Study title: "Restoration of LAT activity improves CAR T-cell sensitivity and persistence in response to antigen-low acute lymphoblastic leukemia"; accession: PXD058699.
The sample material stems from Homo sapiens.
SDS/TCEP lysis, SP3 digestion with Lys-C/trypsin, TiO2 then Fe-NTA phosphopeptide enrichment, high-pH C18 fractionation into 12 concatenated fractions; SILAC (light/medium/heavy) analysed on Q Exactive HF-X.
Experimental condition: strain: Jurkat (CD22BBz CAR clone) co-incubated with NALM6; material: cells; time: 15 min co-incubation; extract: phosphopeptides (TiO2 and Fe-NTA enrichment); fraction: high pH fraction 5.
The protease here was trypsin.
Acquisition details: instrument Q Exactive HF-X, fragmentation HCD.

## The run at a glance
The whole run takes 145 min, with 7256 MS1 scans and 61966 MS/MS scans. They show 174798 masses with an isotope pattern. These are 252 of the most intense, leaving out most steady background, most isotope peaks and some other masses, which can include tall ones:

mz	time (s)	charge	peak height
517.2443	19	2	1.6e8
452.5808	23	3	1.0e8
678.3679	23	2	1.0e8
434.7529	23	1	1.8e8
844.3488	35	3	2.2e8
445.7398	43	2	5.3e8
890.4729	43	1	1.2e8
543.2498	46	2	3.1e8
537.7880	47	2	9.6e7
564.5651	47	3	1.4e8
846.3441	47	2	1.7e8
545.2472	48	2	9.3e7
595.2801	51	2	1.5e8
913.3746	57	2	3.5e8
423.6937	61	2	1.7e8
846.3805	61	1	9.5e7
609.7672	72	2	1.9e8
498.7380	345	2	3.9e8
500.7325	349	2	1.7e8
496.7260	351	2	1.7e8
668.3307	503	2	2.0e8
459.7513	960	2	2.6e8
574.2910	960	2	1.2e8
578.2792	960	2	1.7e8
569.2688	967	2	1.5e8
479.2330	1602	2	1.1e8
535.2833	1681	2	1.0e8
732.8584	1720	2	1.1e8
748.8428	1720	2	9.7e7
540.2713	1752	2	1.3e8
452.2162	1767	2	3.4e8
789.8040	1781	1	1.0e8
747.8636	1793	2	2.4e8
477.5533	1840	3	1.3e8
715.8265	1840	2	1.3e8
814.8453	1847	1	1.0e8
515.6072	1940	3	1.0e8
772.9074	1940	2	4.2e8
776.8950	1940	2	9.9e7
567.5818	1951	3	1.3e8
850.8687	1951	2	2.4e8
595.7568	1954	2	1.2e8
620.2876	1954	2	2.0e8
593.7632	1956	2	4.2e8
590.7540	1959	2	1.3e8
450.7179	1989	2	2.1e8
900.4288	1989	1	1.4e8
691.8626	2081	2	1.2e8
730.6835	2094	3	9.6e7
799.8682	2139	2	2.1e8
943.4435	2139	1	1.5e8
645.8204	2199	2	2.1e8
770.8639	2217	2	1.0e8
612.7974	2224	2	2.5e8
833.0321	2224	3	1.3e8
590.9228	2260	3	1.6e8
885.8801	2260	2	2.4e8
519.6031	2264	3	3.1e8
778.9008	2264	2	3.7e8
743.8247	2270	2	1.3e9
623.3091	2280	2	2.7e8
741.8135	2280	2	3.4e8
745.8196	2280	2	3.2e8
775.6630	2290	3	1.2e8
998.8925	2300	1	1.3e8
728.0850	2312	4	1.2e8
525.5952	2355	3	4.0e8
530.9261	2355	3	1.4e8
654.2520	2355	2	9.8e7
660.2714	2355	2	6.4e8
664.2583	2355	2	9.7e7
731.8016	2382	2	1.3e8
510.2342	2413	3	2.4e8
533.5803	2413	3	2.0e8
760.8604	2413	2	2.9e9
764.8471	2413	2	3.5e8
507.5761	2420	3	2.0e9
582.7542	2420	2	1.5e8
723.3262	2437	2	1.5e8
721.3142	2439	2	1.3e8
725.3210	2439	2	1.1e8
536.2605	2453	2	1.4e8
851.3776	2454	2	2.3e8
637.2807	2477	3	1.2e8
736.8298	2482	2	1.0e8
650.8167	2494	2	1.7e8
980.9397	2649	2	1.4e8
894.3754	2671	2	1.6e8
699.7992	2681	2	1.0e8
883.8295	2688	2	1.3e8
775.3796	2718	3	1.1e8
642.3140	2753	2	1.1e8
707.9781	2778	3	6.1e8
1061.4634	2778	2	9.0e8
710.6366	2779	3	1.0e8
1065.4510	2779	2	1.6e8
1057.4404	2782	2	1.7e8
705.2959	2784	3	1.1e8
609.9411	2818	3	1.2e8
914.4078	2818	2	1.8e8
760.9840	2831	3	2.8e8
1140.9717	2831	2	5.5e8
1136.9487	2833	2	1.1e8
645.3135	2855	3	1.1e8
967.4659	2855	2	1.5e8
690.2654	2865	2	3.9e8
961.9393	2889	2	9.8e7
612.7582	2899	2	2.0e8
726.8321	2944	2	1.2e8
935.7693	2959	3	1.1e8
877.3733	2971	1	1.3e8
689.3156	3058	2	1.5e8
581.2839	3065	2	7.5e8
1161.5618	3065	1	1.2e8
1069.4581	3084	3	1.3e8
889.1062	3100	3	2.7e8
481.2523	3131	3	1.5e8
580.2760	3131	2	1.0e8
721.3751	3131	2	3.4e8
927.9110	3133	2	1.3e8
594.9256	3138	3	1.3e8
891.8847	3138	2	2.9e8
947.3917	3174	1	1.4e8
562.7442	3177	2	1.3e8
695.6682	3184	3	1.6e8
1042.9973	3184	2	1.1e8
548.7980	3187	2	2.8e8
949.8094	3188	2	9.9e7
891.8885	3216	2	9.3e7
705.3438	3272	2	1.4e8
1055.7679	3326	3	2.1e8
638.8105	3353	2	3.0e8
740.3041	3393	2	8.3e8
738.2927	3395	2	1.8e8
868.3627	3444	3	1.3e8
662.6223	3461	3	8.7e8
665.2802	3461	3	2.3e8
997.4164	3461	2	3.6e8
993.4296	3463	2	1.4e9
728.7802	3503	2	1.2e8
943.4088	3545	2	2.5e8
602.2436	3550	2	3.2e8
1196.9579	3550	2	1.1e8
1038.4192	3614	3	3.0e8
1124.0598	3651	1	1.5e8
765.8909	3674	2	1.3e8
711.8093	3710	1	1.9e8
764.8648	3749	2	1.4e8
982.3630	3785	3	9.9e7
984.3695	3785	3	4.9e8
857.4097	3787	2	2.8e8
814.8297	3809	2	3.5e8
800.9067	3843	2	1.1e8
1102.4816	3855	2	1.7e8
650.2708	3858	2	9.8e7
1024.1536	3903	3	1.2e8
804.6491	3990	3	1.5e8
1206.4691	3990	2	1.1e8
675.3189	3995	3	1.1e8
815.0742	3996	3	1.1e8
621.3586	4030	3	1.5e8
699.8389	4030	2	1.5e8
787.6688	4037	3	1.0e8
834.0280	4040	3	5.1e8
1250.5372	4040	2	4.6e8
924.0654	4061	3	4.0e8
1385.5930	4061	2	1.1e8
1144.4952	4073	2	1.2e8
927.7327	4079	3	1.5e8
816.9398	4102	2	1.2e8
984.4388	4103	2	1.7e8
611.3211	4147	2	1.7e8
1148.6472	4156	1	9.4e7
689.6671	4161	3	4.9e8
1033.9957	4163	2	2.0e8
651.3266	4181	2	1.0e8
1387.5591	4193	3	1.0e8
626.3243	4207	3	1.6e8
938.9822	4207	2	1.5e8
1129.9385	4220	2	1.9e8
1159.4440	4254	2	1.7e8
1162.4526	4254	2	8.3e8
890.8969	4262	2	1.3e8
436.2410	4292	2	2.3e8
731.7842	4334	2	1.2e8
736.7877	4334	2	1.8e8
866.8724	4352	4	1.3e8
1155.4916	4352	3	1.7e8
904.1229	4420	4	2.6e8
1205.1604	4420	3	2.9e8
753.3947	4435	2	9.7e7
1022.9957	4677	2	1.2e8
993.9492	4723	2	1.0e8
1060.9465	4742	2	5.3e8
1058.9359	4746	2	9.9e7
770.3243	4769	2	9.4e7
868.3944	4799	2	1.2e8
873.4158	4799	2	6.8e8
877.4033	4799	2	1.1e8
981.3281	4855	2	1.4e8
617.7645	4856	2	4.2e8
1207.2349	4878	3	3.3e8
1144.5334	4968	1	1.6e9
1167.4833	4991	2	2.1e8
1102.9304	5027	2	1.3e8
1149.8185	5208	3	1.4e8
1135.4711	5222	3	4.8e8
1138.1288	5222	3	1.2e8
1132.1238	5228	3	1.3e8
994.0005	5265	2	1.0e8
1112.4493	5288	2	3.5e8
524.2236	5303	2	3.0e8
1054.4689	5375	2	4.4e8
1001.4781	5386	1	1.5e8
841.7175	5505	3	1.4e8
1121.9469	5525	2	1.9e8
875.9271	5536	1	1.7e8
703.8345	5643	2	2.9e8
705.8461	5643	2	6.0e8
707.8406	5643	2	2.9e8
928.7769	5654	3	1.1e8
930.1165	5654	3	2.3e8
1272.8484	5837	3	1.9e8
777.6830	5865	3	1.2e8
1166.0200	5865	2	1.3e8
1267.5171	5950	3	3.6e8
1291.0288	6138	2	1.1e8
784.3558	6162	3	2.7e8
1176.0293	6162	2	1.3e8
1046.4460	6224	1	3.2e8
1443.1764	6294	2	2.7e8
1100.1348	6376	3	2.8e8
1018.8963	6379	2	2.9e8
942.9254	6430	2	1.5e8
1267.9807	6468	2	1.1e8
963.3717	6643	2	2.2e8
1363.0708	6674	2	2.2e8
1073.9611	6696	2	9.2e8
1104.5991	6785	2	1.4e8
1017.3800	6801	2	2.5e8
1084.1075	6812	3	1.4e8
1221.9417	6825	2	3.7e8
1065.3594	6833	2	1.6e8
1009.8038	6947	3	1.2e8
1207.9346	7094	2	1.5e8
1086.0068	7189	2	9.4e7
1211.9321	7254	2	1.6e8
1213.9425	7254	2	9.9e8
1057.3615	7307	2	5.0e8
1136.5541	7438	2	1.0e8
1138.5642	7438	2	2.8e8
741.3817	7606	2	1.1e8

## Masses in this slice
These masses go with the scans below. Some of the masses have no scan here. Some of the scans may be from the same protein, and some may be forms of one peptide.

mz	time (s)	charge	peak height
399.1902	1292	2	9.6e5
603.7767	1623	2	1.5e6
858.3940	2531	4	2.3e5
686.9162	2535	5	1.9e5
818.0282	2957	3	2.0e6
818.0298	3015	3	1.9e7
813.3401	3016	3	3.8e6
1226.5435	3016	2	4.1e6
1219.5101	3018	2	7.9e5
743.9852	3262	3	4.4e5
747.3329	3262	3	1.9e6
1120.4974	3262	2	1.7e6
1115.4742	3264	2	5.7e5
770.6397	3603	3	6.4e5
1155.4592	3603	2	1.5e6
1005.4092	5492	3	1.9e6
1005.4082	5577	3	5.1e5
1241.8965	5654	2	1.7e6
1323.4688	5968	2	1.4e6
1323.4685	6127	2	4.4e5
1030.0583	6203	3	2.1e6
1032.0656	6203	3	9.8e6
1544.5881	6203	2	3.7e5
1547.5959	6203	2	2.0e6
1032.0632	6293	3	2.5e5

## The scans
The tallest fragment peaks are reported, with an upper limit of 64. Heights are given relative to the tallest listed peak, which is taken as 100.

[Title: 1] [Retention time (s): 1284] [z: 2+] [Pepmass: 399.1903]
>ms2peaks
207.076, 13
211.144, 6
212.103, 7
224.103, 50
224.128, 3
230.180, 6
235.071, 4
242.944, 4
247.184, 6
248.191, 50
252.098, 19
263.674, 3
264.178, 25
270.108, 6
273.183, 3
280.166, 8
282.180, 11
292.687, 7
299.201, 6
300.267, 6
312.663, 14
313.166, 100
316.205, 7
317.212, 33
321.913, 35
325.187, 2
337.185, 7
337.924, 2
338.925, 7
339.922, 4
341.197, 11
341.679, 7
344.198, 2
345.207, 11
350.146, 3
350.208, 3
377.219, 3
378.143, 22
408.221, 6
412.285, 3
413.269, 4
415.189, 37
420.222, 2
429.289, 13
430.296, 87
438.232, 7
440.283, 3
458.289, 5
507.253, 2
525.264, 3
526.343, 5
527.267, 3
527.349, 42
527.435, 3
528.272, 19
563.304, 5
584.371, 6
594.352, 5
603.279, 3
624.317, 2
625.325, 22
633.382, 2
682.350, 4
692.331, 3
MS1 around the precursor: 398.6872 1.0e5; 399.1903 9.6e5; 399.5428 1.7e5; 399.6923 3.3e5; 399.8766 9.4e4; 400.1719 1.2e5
Peak identities:
248.191  y2
415.189  y3
528.272  y4
625.325  y5
313.166  y5++
682.350  y6
341.679  y6++
270.108  b3
230.180  y2-H2O
317.212  y3-H3PO4
430.296  y4-H3PO4
527.349  y5-H3PO4
264.178  y5-H3PO4++
584.371  y6-H3PO4
292.687  y6-H3PO4++
252.098  b3-H2O
211.144  internal PI
378.143  internal PIS[Phospho]
Suggested sequence: DGPIS[Phospho]PK[Label:2H(4)]
Confidence: 0.99

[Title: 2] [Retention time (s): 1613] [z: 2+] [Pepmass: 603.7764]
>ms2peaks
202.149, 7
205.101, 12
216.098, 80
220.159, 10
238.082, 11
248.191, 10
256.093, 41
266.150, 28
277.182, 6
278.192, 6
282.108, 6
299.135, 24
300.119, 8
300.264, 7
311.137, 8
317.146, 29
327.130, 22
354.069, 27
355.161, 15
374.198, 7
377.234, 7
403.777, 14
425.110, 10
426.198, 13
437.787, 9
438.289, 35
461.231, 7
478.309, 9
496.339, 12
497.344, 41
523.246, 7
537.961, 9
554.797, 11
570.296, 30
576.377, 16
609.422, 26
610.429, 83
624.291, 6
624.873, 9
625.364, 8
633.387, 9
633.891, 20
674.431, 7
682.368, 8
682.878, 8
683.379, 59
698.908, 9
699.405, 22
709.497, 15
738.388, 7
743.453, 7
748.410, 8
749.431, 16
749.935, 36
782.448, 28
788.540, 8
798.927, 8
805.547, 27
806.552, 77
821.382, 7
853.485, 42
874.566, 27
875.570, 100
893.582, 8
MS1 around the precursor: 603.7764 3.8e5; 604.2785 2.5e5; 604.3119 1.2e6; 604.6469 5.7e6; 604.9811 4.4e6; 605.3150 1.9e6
Peak identities:
570.296  y5
683.379  y6
782.448  y7
853.485  y8
354.069  b3
425.110  b4
256.093  b3-H3PO4
327.130  b4-H3PO4
426.198  b5-H3PO4
Suggested sequence: S[Phospho]GEAVISNTSR[Label:13C(6)]
Confidence: 0.75
Other contenders: another sequence or form (0.25)

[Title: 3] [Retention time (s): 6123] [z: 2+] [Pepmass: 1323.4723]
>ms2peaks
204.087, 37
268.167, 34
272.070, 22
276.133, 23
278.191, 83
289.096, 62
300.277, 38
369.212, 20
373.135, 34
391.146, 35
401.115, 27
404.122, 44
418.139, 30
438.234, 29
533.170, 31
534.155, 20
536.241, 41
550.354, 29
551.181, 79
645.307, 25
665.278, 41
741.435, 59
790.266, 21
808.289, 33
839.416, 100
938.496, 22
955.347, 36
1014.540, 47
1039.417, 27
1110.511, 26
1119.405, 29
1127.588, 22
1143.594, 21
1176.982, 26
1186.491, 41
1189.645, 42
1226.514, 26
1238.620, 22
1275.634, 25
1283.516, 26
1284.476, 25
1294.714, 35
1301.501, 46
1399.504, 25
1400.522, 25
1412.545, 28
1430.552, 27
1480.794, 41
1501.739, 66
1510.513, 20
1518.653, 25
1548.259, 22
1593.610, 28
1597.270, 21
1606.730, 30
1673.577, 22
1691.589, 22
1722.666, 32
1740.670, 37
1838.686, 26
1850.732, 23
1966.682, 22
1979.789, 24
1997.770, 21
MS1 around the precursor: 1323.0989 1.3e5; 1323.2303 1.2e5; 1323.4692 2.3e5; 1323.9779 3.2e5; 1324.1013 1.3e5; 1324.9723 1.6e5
Peak identities:
391.146  y3
551.181  y4
808.289  y6
955.347  y7
536.241  b4
665.278  b5
1284.476  b10
1399.504  b11
1691.589  b13
1838.686  b14
1966.682  b15
373.135  y3-H2O
533.170  y4-H2O
534.155  y4-NH3
790.266  y6-H2O
1039.417  b9-H3PO4
1186.491  b10-H3PO4
1301.501  b11-H3PO4
1430.552  b12-H3PO4
1510.513  b12-H2O
1593.610  b13-H3PO4
1673.577  b13-H2O
1740.670  b14-H3PO4
1997.770  b16-H3PO4
1119.405  b17-H2O++
404.122  internal C[Carbamidomethyl]QD
418.139  internal QEC[Carbamidomethyl]
Suggested sequence: ER[Label:13C(6)]EDESSS[Phospho]MFDEYFQEC[Carbamidomethyl]QDE
Confidence: 0.45
Other contenders: ER[Label:13C(6)]EDESS[Phospho]SMFDEYFQEC[Carbamidomethyl]QDE (0.30); ER[Label:13C(6)]EDES[Phospho]SSMFDEYFQEC[Carbamidomethyl]QDE (0.25)
The site of the modification is ambiguous.

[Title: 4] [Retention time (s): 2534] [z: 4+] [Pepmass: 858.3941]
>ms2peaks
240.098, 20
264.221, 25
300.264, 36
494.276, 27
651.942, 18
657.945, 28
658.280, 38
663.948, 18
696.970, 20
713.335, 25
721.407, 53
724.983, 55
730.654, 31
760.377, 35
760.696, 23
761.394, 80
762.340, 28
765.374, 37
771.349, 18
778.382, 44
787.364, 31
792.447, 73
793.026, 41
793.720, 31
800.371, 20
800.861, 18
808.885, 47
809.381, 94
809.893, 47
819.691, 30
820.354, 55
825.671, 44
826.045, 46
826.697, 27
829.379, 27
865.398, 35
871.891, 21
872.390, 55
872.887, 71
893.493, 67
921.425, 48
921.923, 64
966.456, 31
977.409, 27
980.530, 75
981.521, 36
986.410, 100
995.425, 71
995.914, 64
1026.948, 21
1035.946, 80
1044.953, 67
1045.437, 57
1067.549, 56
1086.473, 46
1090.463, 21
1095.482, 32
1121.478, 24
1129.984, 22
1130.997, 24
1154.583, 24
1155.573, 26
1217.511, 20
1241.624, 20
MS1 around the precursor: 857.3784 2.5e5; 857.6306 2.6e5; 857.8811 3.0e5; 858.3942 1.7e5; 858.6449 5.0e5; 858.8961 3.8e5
Peak identities:
264.221  y2
494.276  y4
721.407  y6
792.447  y7
893.493  y8
980.530  y9
1067.549  y10
1154.583  y11
1241.624  y12
1090.463  b9
995.425  b18++
663.948  b18+++
1044.953  b19++
696.970  b19+++
1095.482  b20++
730.654  b20+++
240.098  b2-H2O
820.354  b14-H2O++
986.410  b18-H2O++
1035.946  b19-H2O++
1086.473  b20-H2O++
1129.984  b21-H2O++
1217.511  b23-NH3++
Suggested sequence: EQHQHSDLDSNQTHSSGTVTSSSSTANIDDLK[Label:2H(4)]
Confidence: 0.90

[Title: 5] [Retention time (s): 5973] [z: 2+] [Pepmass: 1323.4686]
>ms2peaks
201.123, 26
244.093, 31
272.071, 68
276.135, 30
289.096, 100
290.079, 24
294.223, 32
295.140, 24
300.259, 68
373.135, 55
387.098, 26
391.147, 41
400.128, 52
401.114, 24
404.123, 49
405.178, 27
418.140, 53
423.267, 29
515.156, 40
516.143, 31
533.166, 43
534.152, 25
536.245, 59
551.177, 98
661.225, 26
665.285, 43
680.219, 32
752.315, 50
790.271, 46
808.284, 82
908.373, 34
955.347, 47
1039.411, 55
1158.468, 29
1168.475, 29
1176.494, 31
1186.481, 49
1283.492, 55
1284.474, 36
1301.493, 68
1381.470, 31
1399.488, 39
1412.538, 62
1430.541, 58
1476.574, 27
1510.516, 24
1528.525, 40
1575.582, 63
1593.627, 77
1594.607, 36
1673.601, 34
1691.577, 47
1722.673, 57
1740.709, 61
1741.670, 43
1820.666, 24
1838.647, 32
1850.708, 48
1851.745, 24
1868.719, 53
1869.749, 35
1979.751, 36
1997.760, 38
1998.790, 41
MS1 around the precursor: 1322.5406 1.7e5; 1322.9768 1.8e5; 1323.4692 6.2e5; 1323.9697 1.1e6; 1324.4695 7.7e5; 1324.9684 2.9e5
Peak identities:
391.147  y3
551.177  y4
680.219  y5
808.284  y6
955.347  y7
536.245  b4
665.285  b5
752.315  b6
1399.488  b11
1528.525  b12
1691.577  b13
1838.647  b14
373.135  y3-H2O
533.166  y4-H2O
534.152  y4-NH3
790.271  y6-H2O
908.373  b8-H3PO4
1039.411  b9-H3PO4
1186.481  b10-H3PO4
1301.493  b11-H3PO4
1381.470  b11-H2O
1430.541  b12-H3PO4
1510.516  b12-H2O
1593.627  b13-H3PO4
244.093  internal QD
272.071  internal EC[Carbamidomethyl]-H2O
276.135  internal FQ
289.096  internal C[Carbamidomethyl]Q
290.079  internal EC[Carbamidomethyl]
400.128  internal QEC[Carbamidomethyl]-H2O
404.123  internal C[Carbamidomethyl]QD
405.178  internal FQE
418.140  internal QEC[Carbamidomethyl]
Suggested sequence: ER[Label:13C(6)]EDESSS[Phospho]MFDEYFQEC[Carbamidomethyl]QDE
Confidence: 0.65
Other contenders: ER[Label:13C(6)]EDESS[Phospho]SMFDEYFQEC[Carbamidomethyl]QDE (0.35)
The site of the modification is ambiguous.

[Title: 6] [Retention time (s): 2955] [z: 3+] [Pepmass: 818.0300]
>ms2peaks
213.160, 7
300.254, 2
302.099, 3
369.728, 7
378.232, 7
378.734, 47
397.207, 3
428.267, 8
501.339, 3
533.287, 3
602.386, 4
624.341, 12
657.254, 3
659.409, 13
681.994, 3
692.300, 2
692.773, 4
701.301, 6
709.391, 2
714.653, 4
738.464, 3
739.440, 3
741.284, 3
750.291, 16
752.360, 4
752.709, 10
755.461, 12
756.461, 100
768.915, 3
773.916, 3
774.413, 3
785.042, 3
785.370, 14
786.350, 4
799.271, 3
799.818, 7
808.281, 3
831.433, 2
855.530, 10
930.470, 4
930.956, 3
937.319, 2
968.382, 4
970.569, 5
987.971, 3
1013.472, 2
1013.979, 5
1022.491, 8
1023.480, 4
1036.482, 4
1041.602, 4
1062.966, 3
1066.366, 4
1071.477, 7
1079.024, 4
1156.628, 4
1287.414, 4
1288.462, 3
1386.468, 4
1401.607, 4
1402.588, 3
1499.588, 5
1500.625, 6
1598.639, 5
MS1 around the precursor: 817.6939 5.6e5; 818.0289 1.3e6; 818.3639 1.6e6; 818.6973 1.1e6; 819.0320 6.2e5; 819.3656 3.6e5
Peak identities:
501.339  y4
602.386  y5
659.409  y6
756.461  y7
378.734  y7++
855.530  y8
428.267  y8++
1041.602  y10
1156.628  y11
709.391  y13++
773.916  y14++
831.433  y15++
213.160  b2
799.271  b13++
739.440  y7-NH3
369.728  y7-H2O++
930.470  y17-H3PO4++
987.971  y18-H3PO4++
1071.477  y19-H3PO4++
397.207  b4-H3PO4
808.281  b7-H3PO4
937.319  b8-H3PO4
1066.366  b9-H3PO4
657.254  b11-H3PO4++
692.773  b12-H3PO4++
1499.588  b13-H3PO4
750.291  b13-H3PO4++
1598.639  b14-H3PO4
799.818  b14-H3PO4++
785.370  p-H3PO4+++
302.099  internal DAD
774.413  y14++ 13C
Suggested sequence: VLS[Phospho]DS[Phospho]EDEEK[Label:2H(4)]DADVPGTSTR[Label:13C(6)]K[Label:2H(4)]
Confidence: 0.99

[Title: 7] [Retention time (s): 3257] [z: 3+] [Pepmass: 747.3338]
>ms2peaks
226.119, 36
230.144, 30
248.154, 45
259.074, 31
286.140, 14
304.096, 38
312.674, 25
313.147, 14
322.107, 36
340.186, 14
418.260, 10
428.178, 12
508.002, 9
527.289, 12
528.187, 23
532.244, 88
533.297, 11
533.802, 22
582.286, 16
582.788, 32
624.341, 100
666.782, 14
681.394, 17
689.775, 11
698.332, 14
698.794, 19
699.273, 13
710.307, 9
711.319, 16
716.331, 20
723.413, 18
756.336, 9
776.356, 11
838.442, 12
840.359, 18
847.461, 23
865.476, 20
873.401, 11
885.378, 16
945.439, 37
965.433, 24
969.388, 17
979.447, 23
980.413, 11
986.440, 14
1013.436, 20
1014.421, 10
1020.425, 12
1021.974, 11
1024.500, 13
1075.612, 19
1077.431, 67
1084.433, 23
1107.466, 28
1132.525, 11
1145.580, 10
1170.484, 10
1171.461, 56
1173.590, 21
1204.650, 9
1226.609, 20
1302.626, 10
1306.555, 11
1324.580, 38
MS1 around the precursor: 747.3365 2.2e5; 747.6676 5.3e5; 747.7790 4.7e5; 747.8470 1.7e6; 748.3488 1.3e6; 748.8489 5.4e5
Peak identities:
527.289  y5
624.341  y6
312.674  y6++
723.413  y7
838.442  y8
1024.500  y10
873.401  y16++
1014.421  y18++
965.433  y18-H3PO4++
1021.974  y19-H3PO4++
710.307  b13-H3PO4++
Suggested sequence: VLS[Phospho]DSEDEEK[Label:2H(4)]DADVPGTSTR[Label:13C(6)]
Confidence: 0.65
Other contenders: VLSDS[Phospho]EDEEK[Label:2H(4)]DADVPGTSTR[Label:13C(6)] (0.25)
The site of the modification is ambiguous.

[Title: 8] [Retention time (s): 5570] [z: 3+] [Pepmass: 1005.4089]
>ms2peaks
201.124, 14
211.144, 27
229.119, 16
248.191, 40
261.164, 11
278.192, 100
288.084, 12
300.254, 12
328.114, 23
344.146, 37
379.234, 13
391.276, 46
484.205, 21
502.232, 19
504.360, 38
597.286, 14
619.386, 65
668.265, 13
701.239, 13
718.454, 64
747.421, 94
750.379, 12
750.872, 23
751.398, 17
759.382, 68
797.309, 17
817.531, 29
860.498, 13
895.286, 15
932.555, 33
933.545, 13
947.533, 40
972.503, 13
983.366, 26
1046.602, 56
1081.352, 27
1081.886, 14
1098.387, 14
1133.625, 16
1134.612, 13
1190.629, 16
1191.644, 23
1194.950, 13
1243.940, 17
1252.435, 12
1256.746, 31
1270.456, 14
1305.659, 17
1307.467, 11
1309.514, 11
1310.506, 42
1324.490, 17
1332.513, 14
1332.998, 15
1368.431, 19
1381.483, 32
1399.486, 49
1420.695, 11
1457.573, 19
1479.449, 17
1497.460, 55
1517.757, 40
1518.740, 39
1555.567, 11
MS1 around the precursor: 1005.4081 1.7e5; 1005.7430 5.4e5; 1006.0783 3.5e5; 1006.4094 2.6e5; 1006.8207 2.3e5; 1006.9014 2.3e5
Peak identities:
278.192  y2
391.276  y3
504.360  y4
619.386  y5
718.454  y6
817.531  y7
932.555  y8
1046.602  y9
1133.625  y10
1190.629  y11
1305.659  y12
1420.695  y13
1517.757  y14
759.382  y14++
895.286  b8
1081.352  b10
1368.431  b13
1497.460  b14
261.164  y2-NH3
750.379  y14-H2O++
750.872  y14-NH3++
668.265  b7-H3PO4
797.309  b8-H3PO4
983.366  b10-H3PO4
1098.387  b11-H3PO4
1270.456  b13-H3PO4
1399.486  b14-H3PO4
1479.449  b14-H2O
201.124  internal DL-CO
211.144  internal LP
229.119  internal DL
288.084  internal DGD
328.114  internal PDD
Suggested sequence: HS[Phospho]TSGTDEGEDGDEPDDGSNDVVDLLPR[Label:13C(6)]
Confidence: 0.35
Other contenders: HSTS[Phospho]GTDEGEDGDEPDDGSNDVVDLLPR[Label:13C(6)] (0.35); HSTSGT[Phospho]DEGEDGDEPDDGSNDVVDLLPR[Label:13C(6)] (0.15); HST[Phospho]SGTDEGEDGDEPDDGSNDVVDLLPR[Label:13C(6)] (0.15)
The site of the modification is ambiguous.

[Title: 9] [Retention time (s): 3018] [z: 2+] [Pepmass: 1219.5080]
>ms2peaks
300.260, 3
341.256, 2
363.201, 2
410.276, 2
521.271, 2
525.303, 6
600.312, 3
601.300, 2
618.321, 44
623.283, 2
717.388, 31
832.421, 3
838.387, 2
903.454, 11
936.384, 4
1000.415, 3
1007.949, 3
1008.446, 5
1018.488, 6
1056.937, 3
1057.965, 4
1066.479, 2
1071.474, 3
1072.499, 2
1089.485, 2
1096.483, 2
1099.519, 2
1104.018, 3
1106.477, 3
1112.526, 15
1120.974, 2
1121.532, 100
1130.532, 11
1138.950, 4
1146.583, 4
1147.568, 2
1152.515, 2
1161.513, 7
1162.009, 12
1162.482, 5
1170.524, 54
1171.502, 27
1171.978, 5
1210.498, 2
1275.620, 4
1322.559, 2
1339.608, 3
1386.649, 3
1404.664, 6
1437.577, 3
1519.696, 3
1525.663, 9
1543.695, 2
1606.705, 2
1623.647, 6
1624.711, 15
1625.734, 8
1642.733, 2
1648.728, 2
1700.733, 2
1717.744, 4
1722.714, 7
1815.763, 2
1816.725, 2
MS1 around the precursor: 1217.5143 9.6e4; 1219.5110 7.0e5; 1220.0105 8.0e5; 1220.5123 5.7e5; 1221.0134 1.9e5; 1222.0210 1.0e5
Peak identities:
363.201  y3
521.271  y5
618.321  y6
717.388  y7
832.421  y8
903.454  y9
1018.488  y10
1146.583  y11
1275.620  y12
1404.664  y13
1519.696  y14
1648.728  y15
1815.763  y16
341.256  b3
623.283  b5
600.312  y6-H2O
601.300  y6-NH3
1386.649  y13-H2O
1717.744  y16-H3PO4
1056.937  y19-H3PO4++
1106.477  y20-H3PO4++
410.276  b4-H3PO4
525.303  b5-H3PO4
936.384  b8-H3PO4
1322.559  b11-H3PO4
1437.577  b12-H3PO4
1623.647  b14-H3PO4
1722.714  b15-H3PO4
1170.524  p-H3PO4++
1210.498  p-H2O++
Suggested sequence: KVLS[Phospho]DS[Phospho]EDEEKDADVPGTSTR
Confidence: 0.99

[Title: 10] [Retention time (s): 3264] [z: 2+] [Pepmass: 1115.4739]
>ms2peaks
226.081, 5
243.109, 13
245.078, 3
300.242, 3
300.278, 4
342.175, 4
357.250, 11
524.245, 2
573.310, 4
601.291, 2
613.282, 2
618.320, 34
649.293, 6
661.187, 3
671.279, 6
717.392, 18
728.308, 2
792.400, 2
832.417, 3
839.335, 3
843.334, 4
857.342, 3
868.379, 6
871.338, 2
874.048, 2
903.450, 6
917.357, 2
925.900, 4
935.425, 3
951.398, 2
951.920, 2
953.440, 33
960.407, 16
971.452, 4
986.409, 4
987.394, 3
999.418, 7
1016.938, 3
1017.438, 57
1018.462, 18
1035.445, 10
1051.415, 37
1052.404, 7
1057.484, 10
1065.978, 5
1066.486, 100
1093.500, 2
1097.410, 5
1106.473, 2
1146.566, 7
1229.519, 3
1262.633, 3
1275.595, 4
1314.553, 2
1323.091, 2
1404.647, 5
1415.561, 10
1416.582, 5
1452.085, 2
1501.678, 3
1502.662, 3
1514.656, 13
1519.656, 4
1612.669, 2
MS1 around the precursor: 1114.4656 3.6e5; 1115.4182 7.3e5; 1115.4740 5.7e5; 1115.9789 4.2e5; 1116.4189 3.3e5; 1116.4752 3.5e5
Compared with scan 9, this peptide measures about 208.07 Da lighter. The peaks in common include that scan's y6, y7, y8, y9, y11, y12 and y13.
Peak identities:
618.320  y6
717.392  y7
832.417  y8
903.450  y9
1018.462  y10
1146.566  y11
1275.595  y12
1404.647  y13
868.379  y16++
925.900  y17++
601.291  y6-NH3
1501.678  y14-H2O
1502.662  y14-NH3
960.407  y18-H3PO4++
1016.938  y19-H3PO4++
613.282  b6-H3PO4
728.308  b7-H3PO4
857.342  b8-H3PO4
986.409  b9-H3PO4
1229.519  b11-H3PO4
1415.561  b13-H3PO4
1514.656  b14-H3PO4
1066.486  p-H3PO4++
1106.473  p-H2O++
245.078  internal ED
Suggested sequence: VLS[Phospho]DSEDEEKDADVPGTSTR
Confidence: 0.98

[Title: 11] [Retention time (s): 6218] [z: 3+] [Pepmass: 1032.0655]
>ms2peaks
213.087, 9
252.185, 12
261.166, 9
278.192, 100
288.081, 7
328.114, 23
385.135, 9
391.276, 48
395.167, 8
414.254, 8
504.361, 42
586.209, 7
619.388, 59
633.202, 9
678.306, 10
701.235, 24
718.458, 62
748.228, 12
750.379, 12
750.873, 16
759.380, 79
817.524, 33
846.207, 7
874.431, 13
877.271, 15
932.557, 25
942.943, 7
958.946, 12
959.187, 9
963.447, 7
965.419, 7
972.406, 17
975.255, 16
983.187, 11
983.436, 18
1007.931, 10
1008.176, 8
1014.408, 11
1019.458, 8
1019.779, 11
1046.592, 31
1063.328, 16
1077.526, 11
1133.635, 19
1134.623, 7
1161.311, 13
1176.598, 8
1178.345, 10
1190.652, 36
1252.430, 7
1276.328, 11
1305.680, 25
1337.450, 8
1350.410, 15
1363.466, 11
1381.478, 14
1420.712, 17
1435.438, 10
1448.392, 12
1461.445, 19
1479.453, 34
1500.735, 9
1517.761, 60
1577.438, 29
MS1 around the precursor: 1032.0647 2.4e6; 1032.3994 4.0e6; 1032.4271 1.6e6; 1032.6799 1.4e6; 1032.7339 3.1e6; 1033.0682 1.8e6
Peak identities:
278.192  y2
391.276  y3
504.361  y4
619.388  y5
718.458  y6
817.524  y7
932.557  y8
1046.592  y9
1133.635  y10
1190.652  y11
1305.680  y12
1420.712  y13
1517.761  y14
759.380  y14++
846.207  b7
975.255  b8
1161.311  b10
1276.328  b11
1448.392  b13
1577.438  b14
261.166  y2-NH3
1500.735  y14-NH3
750.379  y14-H2O++
750.873  y14-NH3++
395.167  b4-H3PO4
633.202  b6-H3PO4
748.228  b7-H3PO4
877.271  b8-H3PO4
1063.328  b10-H3PO4
1350.410  b13-H3PO4
1479.453  b14-H3PO4
213.087  internal PD
288.081  internal DGD
328.114  internal PDD
385.135  internal PDDG
586.209  internal PDDGSN
Suggested sequence: HS[Phospho]TSGT[Phospho]DEGEDGDEPDDGSNDVVDLLPR[Label:13C(6)]
Confidence: 0.30
Other contenders: HSTS[Phospho]GT[Phospho]DEGEDGDEPDDGSNDVVDLLPR[Label:13C(6)] (0.25); HS[Phospho]TS[Phospho]GTDEGEDGDEPDDGSNDVVDLLPR[Label:13C(6)] (0.20); HS[Phospho]T[Phospho]SGTDEGEDGDEPDDGSNDVVDLLPR[Label:13C(6)] (0.10); another sequence or form (0.15)
The site of the modification is ambiguous.

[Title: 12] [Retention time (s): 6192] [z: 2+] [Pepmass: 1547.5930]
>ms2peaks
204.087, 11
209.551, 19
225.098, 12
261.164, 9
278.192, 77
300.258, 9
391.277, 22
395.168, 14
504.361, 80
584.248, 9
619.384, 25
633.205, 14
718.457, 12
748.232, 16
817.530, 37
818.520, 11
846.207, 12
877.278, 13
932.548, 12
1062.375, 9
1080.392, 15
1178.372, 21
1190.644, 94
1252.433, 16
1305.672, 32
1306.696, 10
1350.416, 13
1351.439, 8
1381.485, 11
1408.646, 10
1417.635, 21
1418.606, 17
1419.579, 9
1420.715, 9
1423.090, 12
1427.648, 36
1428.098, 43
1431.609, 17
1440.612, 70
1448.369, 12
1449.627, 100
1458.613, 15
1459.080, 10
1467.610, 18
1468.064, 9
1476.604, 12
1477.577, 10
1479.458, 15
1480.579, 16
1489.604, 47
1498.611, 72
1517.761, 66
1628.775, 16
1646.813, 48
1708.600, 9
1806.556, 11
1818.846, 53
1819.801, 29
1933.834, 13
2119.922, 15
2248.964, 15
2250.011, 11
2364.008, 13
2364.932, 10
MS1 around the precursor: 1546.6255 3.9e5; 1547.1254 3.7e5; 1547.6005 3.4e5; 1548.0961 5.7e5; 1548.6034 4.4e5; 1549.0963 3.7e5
Peak identities:
278.192  y2
391.277  y3
504.361  y4
619.384  y5
718.457  y6
817.530  y7
932.548  y8
1190.644  y11
1305.672  y12
1420.715  y13
1517.761  y14
1646.813  y15
1818.846  y17
1933.834  y18
2119.922  y20
2248.964  y21
2364.008  y22
225.098  b2
846.207  b7
1448.369  b13
261.164  y2-NH3
1628.775  y15-H2O
395.168  b4-H3PO4
633.205  b6-H3PO4
748.232  b7-H3PO4
877.278  b8-H3PO4
1178.372  b11-H3PO4
1350.416  b13-H3PO4
1479.458  b14-H3PO4
1806.556  b17-H3PO4
1498.611  p-H3PO4++
Suggested sequence: HSTS[Phospho]GT[Phospho]DEGEDGDEPDDGSNDVVDLLPR[Label:13C(6)]
Confidence: 0.45
Other contenders: HST[Phospho]S[Phospho]GTDEGEDGDEPDDGSNDVVDLLPR[Label:13C(6)] (0.20); HST[Phospho]SGT[Phospho]DEGEDGDEPDDGSNDVVDLLPR[Label:13C(6)] (0.20); another sequence or form (0.15)
The site of the modification is ambiguous.

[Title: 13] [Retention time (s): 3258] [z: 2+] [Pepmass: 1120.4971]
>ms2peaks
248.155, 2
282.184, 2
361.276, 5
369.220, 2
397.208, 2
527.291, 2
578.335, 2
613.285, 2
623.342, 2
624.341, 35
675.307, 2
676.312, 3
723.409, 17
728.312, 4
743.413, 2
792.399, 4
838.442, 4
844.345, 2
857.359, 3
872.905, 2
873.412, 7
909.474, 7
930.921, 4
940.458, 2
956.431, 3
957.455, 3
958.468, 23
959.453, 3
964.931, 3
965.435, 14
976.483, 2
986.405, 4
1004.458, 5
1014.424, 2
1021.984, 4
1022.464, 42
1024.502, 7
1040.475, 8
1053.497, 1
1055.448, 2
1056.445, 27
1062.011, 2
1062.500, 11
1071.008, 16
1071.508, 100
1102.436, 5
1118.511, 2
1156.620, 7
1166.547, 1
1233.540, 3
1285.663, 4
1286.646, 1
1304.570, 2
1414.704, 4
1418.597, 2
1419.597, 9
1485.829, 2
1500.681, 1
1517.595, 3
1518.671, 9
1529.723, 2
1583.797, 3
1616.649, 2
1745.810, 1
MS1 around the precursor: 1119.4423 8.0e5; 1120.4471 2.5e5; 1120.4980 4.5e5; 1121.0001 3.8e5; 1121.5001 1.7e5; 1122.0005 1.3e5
Against scan 10, this peptide measures about 10.05 Da heavier. Shifted by that mass, divided by the ion's charge: scan 10's y11 to 1156.620, y12 to 1285.663, y13 to 1414.704, y16++ to 873.412, y17++ to 930.921.
Peak identities:
282.184  y2
369.220  y3
527.291  y5
624.341  y6
723.409  y7
838.442  y8
909.474  y9
1024.502  y10
1156.620  y11
1285.663  y12
1414.704  y13
1529.723  y14
1745.810  y16
873.412  y16++
930.921  y17++
1014.424  y18++
1517.595  b13
1616.649  b14
857.359  b15++
965.435  y18-H3PO4++
1021.984  y19-H3PO4++
397.208  b4-H3PO4
613.285  b6-H3PO4
728.312  b7-H3PO4
986.405  b9-H3PO4
1118.511  b10-H3PO4
1233.540  b11-H3PO4
1304.570  b12-H3PO4
1419.597  b13-H3PO4
1518.671  b14-H3PO4
1071.508  p-H3PO4++
248.155  internal K[Label:2H(4)]D
Suggested sequence: VLS[Phospho]DSEDEEK[Label:2H(4)]DADVPGTSTR[Label:13C(6)]
Confidence: 0.99

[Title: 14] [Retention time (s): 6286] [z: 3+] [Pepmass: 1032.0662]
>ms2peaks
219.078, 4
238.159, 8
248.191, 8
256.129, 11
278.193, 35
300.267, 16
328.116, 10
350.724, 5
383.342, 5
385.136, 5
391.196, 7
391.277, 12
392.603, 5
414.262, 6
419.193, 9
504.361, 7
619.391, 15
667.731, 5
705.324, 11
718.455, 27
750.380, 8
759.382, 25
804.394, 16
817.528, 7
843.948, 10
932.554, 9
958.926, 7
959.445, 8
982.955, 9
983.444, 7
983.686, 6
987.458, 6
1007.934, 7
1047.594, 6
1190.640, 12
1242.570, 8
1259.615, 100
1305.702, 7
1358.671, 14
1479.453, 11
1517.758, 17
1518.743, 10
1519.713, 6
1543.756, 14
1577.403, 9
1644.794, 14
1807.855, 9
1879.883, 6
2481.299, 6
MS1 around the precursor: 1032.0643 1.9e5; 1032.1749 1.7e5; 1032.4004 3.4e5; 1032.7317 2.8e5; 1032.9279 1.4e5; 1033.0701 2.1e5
Peak identities:
278.193  y2
391.277  y3
504.361  y4
619.391  y5
718.455  y6
817.528  y7
932.554  y8
1190.640  y11
1517.758  y14
759.382  y14++
350.724  y6-H2O++
750.380  y14-H2O++
958.926  y18-NH3++
1479.453  b14-H3PO4
328.116  internal PDD
385.136  internal PDDG
Suggested sequence: HS[Phospho]TS[Phospho]GTDEGEDGDEPDDGSNDVVDLLPR[Label:13C(6)]
Confidence: 0.30
Other contenders: HS[Phospho]TSGT[Phospho]DEGEDGDEPDDGSNDVVDLLPR[Label:13C(6)] (0.15); HS[Phospho]T[Phospho]SGTDEGEDGDEPDDGSNDVVDLLPR[Label:13C(6)] (0.15); HSTS[Phospho]GT[Phospho]DEGEDGDEPDDGSNDVVDLLPR[Label:13C(6)] (0.15); another sequence or form (0.25)
The site of the modification is ambiguous.

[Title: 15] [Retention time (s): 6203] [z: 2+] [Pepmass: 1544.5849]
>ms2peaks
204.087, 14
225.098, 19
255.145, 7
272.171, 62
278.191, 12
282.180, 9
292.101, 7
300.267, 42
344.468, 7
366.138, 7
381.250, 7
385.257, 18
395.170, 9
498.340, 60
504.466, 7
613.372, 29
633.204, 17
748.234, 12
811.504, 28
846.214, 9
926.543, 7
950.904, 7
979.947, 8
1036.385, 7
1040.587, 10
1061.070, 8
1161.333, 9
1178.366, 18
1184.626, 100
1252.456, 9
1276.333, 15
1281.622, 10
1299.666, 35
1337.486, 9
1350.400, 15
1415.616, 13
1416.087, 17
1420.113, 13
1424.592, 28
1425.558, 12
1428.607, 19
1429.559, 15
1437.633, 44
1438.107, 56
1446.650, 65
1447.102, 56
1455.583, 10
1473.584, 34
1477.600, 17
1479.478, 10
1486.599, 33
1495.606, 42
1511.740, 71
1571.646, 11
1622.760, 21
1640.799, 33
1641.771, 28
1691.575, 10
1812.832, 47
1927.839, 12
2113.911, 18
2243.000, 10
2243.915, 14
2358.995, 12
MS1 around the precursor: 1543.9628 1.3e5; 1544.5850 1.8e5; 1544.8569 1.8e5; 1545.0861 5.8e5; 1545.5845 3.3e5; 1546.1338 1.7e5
Peak identities:
272.171  y2
385.257  y3
498.340  y4
613.372  y5
811.504  y7
926.543  y8
1040.587  y9
1184.626  y11
1299.666  y12
1511.740  y14
1640.799  y15
1812.832  y17
1927.839  y18
2113.911  y20
2243.000  y21
225.098  b2
846.214  b7
1161.333  b10
1276.333  b11
255.145  y2-NH3
1281.622  y12-H2O
1622.760  y15-H2O
395.170  b4-H3PO4
633.204  b6-H3PO4
748.234  b7-H3PO4
1178.366  b11-H3PO4
1350.400  b13-H3PO4
1479.478  b14-H3PO4
1495.606  p-H3PO4++
Suggested sequence: HSTS[Phospho]GT[Phospho]DEGEDGDEPDDGSNDVVDLLPR
Confidence: 0.50
Other contenders: HST[Phospho]SGT[Phospho]DEGEDGDEPDDGSNDVVDLLPR (0.20); HST[Phospho]S[Phospho]GTDEGEDGDEPDDGSNDVVDLLPR (0.15); HS[Phospho]TSGT[Phospho]DEGEDGDEPDDGSNDVVDLLPR (0.05)
The site of the modification is ambiguous.

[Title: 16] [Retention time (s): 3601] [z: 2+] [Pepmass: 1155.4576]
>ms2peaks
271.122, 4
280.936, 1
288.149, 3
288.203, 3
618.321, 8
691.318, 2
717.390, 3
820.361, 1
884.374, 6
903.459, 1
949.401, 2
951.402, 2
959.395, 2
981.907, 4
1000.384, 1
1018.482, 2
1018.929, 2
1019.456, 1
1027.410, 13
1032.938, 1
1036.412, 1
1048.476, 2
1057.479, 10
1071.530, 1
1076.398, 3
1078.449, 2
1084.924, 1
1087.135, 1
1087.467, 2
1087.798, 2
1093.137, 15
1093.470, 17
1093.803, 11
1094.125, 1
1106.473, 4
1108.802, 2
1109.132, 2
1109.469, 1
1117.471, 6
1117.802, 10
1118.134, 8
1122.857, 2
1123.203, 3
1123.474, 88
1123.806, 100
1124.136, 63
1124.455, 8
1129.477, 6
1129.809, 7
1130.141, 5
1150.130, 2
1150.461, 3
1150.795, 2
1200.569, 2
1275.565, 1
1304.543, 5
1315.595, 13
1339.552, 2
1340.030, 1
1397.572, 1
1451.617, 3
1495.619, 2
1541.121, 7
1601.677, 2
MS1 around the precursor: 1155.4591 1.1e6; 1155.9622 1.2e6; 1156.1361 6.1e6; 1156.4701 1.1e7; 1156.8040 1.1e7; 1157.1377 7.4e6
Compared with scan 10, this peptide measures about 79.97 Da heavier. Recurring here: that scan's y6, y7, y9 and y10.
Peak identities:
618.321  y6
717.390  y7
903.459  y9
1018.482  y10
1000.384  y18-H3PO4++
1106.473  p-H3PO4++
Suggested sequence: VLS[Phospho]DS[Phospho]EDEEKDADVPGTSTR
Confidence: 0.90

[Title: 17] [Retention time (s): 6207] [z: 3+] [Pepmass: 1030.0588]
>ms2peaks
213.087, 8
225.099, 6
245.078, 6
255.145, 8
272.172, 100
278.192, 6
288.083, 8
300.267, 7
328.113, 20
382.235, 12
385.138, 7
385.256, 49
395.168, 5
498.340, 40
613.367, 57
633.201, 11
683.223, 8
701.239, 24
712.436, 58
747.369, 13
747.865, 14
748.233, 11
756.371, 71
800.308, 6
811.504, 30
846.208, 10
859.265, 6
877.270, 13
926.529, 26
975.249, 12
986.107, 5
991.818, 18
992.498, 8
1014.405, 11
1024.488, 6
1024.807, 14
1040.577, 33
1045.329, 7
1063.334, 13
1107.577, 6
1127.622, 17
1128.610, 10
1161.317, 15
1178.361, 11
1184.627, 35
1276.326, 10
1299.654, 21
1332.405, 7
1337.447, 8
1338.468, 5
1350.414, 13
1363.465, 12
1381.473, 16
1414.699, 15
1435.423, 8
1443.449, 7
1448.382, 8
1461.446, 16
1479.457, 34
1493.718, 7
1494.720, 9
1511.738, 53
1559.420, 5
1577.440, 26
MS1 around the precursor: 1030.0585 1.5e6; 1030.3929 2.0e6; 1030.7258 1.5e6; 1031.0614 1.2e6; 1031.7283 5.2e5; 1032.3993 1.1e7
Peak identities:
272.172  y2
385.256  y3
498.340  y4
613.367  y5
712.436  y6
811.504  y7
926.529  y8
1040.577  y9
1184.627  y11
1299.654  y12
1511.738  y14
756.371  y14++
225.099  b2
846.208  b7
975.249  b8
1161.317  b10
1448.382  b13
1577.440  b14
1024.807  b19++
255.145  y2-NH3
1493.718  y14-H2O
1494.720  y14-NH3
747.369  y14-H2O++
747.865  y14-NH3++
395.168  b4-H3PO4
633.201  b6-H3PO4
748.233  b7-H3PO4
877.270  b8-H3PO4
1063.334  b10-H3PO4
1178.361  b11-H3PO4
1350.414  b13-H3PO4
1479.457  b14-H3PO4
1559.420  b14-H2O
213.087  internal PD
245.078  internal DE
288.083  internal DGD
328.113  internal PDD
385.138  internal PDDG
Suggested sequence: HSTS[Phospho]GT[Phospho]DEGEDGDEPDDGSNDVVDLLPR
Confidence: 0.45
Other contenders: HST[Phospho]SGT[Phospho]DEGEDGDEPDDGSNDVVDLLPR (0.20); HST[Phospho]S[Phospho]GTDEGEDGDEPDDGSNDVVDLLPR (0.15); HS[Phospho]TSGT[Phospho]DEGEDGDEPDDGSNDVVDLLPR (0.05)
The site of the modification is ambiguous.

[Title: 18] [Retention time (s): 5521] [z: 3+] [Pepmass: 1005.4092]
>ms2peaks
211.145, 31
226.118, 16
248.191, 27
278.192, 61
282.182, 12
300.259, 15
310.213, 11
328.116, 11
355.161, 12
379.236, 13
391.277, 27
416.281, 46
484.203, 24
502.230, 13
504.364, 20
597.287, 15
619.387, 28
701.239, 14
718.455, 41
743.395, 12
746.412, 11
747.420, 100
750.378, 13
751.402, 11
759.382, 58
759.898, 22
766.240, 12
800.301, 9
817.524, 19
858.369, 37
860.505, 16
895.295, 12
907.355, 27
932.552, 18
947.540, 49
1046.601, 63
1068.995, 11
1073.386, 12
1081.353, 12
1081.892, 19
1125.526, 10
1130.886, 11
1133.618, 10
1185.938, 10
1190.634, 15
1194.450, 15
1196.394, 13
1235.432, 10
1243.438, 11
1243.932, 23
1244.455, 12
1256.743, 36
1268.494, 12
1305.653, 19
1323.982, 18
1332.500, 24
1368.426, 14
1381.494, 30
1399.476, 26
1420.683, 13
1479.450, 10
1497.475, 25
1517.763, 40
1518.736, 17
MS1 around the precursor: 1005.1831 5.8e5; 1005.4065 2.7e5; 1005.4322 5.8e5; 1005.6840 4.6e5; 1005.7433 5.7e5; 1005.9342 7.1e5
Peak identities:
278.192  y2
391.277  y3
504.364  y4
619.387  y5
718.455  y6
817.524  y7
932.552  y8
1046.601  y9
1133.618  y10
1190.634  y11
1305.653  y12
1420.683  y13
1517.763  y14
759.382  y14++
766.240  b7
895.295  b8
1081.353  b10
1196.394  b11
1368.426  b13
1497.475  b14
750.378  y14-H2O++
1399.476  b14-H3PO4
1479.450  b14-H2O
211.145  internal LP
328.116  internal PDD
Suggested sequence: HS[Phospho]TSGTDEGEDGDEPDDGSNDVVDLLPR[Label:13C(6)]
Confidence: 0.40
Other contenders: HSTS[Phospho]GTDEGEDGDEPDDGSNDVVDLLPR[Label:13C(6)] (0.35); HST[Phospho]SGTDEGEDGDEPDDGSNDVVDLLPR[Label:13C(6)] (0.15); HSTSGT[Phospho]DEGEDGDEPDDGSNDVVDLLPR[Label:13C(6)] (0.10)
The site of the modification is ambiguous.

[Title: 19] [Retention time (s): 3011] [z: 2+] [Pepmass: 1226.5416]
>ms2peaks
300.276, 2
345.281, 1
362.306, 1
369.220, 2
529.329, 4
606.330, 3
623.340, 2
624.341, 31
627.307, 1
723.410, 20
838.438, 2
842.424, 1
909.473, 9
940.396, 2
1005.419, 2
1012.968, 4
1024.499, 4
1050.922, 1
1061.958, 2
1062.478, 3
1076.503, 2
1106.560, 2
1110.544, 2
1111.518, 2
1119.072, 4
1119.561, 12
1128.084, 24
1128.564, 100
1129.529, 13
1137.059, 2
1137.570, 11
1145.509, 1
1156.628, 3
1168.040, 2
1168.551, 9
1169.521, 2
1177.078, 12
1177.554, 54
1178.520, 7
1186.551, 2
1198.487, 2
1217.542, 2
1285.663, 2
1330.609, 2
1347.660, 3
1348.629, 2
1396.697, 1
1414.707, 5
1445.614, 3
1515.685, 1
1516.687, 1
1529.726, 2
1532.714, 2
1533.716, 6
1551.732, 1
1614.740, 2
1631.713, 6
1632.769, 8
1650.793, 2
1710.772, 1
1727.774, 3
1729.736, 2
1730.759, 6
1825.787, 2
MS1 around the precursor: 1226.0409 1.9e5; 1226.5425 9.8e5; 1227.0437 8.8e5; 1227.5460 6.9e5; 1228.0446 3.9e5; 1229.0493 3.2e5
Compared with scan 13, this peptide measures about 212.09 Da heavier. The peaks in common include that scan's y7, y8, y9, y10, y11, y12, y13 and y14.
Peak identities:
369.220  y3
624.341  y6
723.410  y7
838.438  y8
909.473  y9
1024.499  y10
1156.628  y11
1285.663  y12
1414.707  y13
1529.726  y14
1825.787  y16
345.281  b3
627.307  b5
606.330  y6-H2O
1396.697  y13-H2O
1005.419  y18-H3PO4++
1061.958  y19-H3PO4++
529.329  b5-H3PO4
940.396  b8-H3PO4
1198.487  b10-H3PO4
1330.609  b11-H3PO4
1445.614  b12-H3PO4
1631.713  b14-H3PO4
1730.759  b15-H3PO4
1177.554  p-H3PO4++
1217.542  p-H2O++
Suggested sequence: K[Label:2H(4)]VLS[Phospho]DS[Phospho]EDEEK[Label:2H(4)]DADVPGTSTR[Label:13C(6)]
Confidence: 0.99

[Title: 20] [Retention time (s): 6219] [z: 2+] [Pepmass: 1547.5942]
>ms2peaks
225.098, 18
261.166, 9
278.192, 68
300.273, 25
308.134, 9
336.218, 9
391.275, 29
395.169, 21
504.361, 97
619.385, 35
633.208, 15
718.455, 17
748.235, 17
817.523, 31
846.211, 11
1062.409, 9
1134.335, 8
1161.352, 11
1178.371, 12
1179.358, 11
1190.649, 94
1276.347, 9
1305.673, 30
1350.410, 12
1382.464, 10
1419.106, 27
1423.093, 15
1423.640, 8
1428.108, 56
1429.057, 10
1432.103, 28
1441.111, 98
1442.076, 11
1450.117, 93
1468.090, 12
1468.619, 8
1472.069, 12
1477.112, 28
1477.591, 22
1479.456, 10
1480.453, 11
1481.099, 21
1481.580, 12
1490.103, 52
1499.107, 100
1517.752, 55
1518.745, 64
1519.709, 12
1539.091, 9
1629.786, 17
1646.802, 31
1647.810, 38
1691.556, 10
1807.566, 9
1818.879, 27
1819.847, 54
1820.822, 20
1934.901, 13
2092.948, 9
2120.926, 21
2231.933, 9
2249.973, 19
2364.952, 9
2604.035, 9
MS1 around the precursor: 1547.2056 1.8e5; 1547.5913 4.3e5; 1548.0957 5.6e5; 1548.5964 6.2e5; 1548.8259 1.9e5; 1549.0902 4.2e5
Peak identities:
278.192  y2
391.275  y3
504.361  y4
619.385  y5
718.455  y6
817.523  y7
1190.649  y11
1305.673  y12
1517.752  y14
1646.802  y15
225.098  b2
846.211  b7
1276.347  b11
261.166  y2-NH3
1629.786  y15-NH3
2231.933  y21-NH3
308.134  b3-H2O
395.169  b4-H3PO4
633.208  b6-H3PO4
748.235  b7-H3PO4
1178.371  b11-H3PO4
1350.410  b13-H3PO4
1479.456  b14-H3PO4
1691.556  b16-H3PO4
1539.091  p-NH3++
1480.453  b14-H3PO4 13C
1518.745  y14 13C
1647.810  y15 13C
Suggested sequence: HSTS[Phospho]GT[Phospho]DEGEDGDEPDDGSNDVVDLLPR[Label:13C(6)]
Confidence: 0.55
Other contenders: HST[Phospho]SGT[Phospho]DEGEDGDEPDDGSNDVVDLLPR[Label:13C(6)] (0.20); HST[Phospho]S[Phospho]GTDEGEDGDEPDDGSNDVVDLLPR[Label:13C(6)] (0.15)
The site of the modification is ambiguous.

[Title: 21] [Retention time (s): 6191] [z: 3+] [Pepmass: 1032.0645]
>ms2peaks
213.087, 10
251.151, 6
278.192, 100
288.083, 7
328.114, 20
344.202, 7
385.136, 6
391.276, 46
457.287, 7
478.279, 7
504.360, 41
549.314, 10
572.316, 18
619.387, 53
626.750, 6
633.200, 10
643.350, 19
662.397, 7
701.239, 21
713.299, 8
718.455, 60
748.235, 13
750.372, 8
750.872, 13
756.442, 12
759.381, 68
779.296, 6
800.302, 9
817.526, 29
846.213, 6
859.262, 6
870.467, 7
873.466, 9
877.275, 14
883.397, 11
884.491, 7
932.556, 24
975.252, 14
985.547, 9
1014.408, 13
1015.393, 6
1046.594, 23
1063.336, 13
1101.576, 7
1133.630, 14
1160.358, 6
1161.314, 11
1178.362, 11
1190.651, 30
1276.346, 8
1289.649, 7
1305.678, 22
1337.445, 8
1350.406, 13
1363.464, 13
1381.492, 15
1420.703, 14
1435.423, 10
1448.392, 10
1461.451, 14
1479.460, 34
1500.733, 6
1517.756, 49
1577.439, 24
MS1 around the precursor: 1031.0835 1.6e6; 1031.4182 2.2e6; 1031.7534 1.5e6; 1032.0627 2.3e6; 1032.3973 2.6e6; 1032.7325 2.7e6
Peak identities:
278.192  y2
391.276  y3
504.360  y4
619.387  y5
718.455  y6
817.526  y7
932.556  y8
1046.594  y9
1133.630  y10
1190.651  y11
1305.678  y12
1420.703  y13
1517.756  y14
759.381  y14++
846.213  b7
975.252  b8
1161.314  b10
1276.346  b11
1448.392  b13
1577.439  b14
1500.733  y14-NH3
750.372  y14-H2O++
750.872  y14-NH3++
633.200  b6-H3PO4
748.235  b7-H3PO4
877.275  b8-H3PO4
1063.336  b10-H3PO4
1178.362  b11-H3PO4
1350.406  b13-H3PO4
1479.460  b14-H3PO4
213.087  internal PD
288.083  internal DGD
328.114  internal PDD
385.136  internal PDDG
Suggested sequence: HS[Phospho]TS[Phospho]GTDEGEDGDEPDDGSNDVVDLLPR[Label:13C(6)]
Confidence: 0.40
Other contenders: HS[Phospho]T[Phospho]SGTDEGEDGDEPDDGSNDVVDLLPR[Label:13C(6)] (0.20); HST[Phospho]S[Phospho]GTDEGEDGDEPDDGSNDVVDLLPR[Label:13C(6)] (0.15); HS[Phospho]TSGT[Phospho]DEGEDGDEPDDGSNDVVDLLPR[Label:13C(6)] (0.10); another sequence or form (0.15)
The site of the modification is ambiguous.

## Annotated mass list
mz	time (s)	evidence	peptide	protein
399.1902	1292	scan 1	DGPIS[Phospho]PK[Label:2H(4)]	PHIP
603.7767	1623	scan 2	S[Phospho]GEAVISNTSR[Label:13C(6)] (uncertain)	PHIP, if the peptide is right
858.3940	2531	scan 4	EQHQHSDLDSNQTHSSGTVTSSSSTANIDDLK[Label:2H(4)]	CKAP5
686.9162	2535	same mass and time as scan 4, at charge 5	EQHQHSDLDSNQTHSSGTVTSSSSTANIDDLK[Label:2H(4)]	CKAP5
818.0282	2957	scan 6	VLS[Phospho]DS[Phospho]EDEEK[Label:2H(4)]DADVPGTSTR[Label:13C(6)]K[Label:2H(4)]	PHIP
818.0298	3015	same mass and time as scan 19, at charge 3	K[Label:2H(4)]VLS[Phospho]DS[Phospho]EDEEK[Label:2H(4)]DADVPGTSTR[Label:13C(6)]	PHIP
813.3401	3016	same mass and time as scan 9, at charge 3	KVLS[Phospho]DS[Phospho]EDEEKDADVPGTSTR	PHIP
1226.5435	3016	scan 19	K[Label:2H(4)]VLS[Phospho]DS[Phospho]EDEEK[Label:2H(4)]DADVPGTSTR[Label:13C(6)]	PHIP
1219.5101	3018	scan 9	KVLS[Phospho]DS[Phospho]EDEEKDADVPGTSTR	PHIP
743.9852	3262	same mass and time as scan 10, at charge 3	VLS[Phospho]DSEDEEKDADVPGTSTR	PHIP
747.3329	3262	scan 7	VLS[Phospho]DSEDEEK[Label:2H(4)]DADVPGTSTR[Label:13C(6)] (site uncertain)	PHIP
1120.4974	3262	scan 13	VLS[Phospho]DSEDEEK[Label:2H(4)]DADVPGTSTR[Label:13C(6)]	PHIP
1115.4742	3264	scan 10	VLS[Phospho]DSEDEEKDADVPGTSTR	PHIP
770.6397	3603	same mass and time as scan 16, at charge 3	VLS[Phospho]DS[Phospho]EDEEKDADVPGTSTR	PHIP
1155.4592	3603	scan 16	VLS[Phospho]DS[Phospho]EDEEKDADVPGTSTR	PHIP
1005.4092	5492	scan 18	HS[Phospho]TSGTDEGEDGDEPDDGSNDVVDLLPR[Label:13C(6)] (site uncertain)	CKAP5
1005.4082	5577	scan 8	HS[Phospho]TSGTDEGEDGDEPDDGSNDVVDLLPR[Label:13C(6)] (site uncertain)	CKAP5
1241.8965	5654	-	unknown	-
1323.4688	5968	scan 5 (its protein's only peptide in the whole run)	ER[Label:13C(6)]EDESSS[Phospho]MFDEYFQEC[Carbamidomethyl]QDE (site uncertain)	GPN3 (rests on one peptide)
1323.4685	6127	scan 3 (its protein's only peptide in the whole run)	ER[Label:13C(6)]EDESSS[Phospho]MFDEYFQEC[Carbamidomethyl]QDE (site uncertain)	GPN3 (rests on one peptide)
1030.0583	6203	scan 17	HSTS[Phospho]GT[Phospho]DEGEDGDEPDDGSNDVVDLLPR (site uncertain)	CKAP5
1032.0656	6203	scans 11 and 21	HS[Phospho]TS[Phospho]GTDEGEDGDEPDDGSNDVVDLLPR[Label:13C(6)] (site uncertain)	CKAP5
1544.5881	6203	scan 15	HSTS[Phospho]GT[Phospho]DEGEDGDEPDDGSNDVVDLLPR (site uncertain)	CKAP5
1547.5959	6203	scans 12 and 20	HSTS[Phospho]GT[Phospho]DEGEDGDEPDDGSNDVVDLLPR[Label:13C(6)] (site uncertain)	CKAP5
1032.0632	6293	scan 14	HS[Phospho]TS[Phospho]GTDEGEDGDEPDDGSNDVVDLLPR[Label:13C(6)] (only a guess)	CKAP5, if the peptide is right

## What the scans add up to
- Scans 1, 6, 7, 9, 10, 13, 16 and 19: 4 peptides of PH-interacting protein (PHIP, Q8WWQ0). These scans cover residues 907-913 and 1278-1299 of its 1821 residues. Scan 2 may belong here too.
- Scans 4, 8, 12, 15, 17, 18, 20 and 21: 2 peptides of Cytoskeleton-associated protein 5 (CKAP5, Q14008). These scans cover residues 827-854 and 1990-2021 of its 2032 residues. Scans 11 and 14 may belong here too.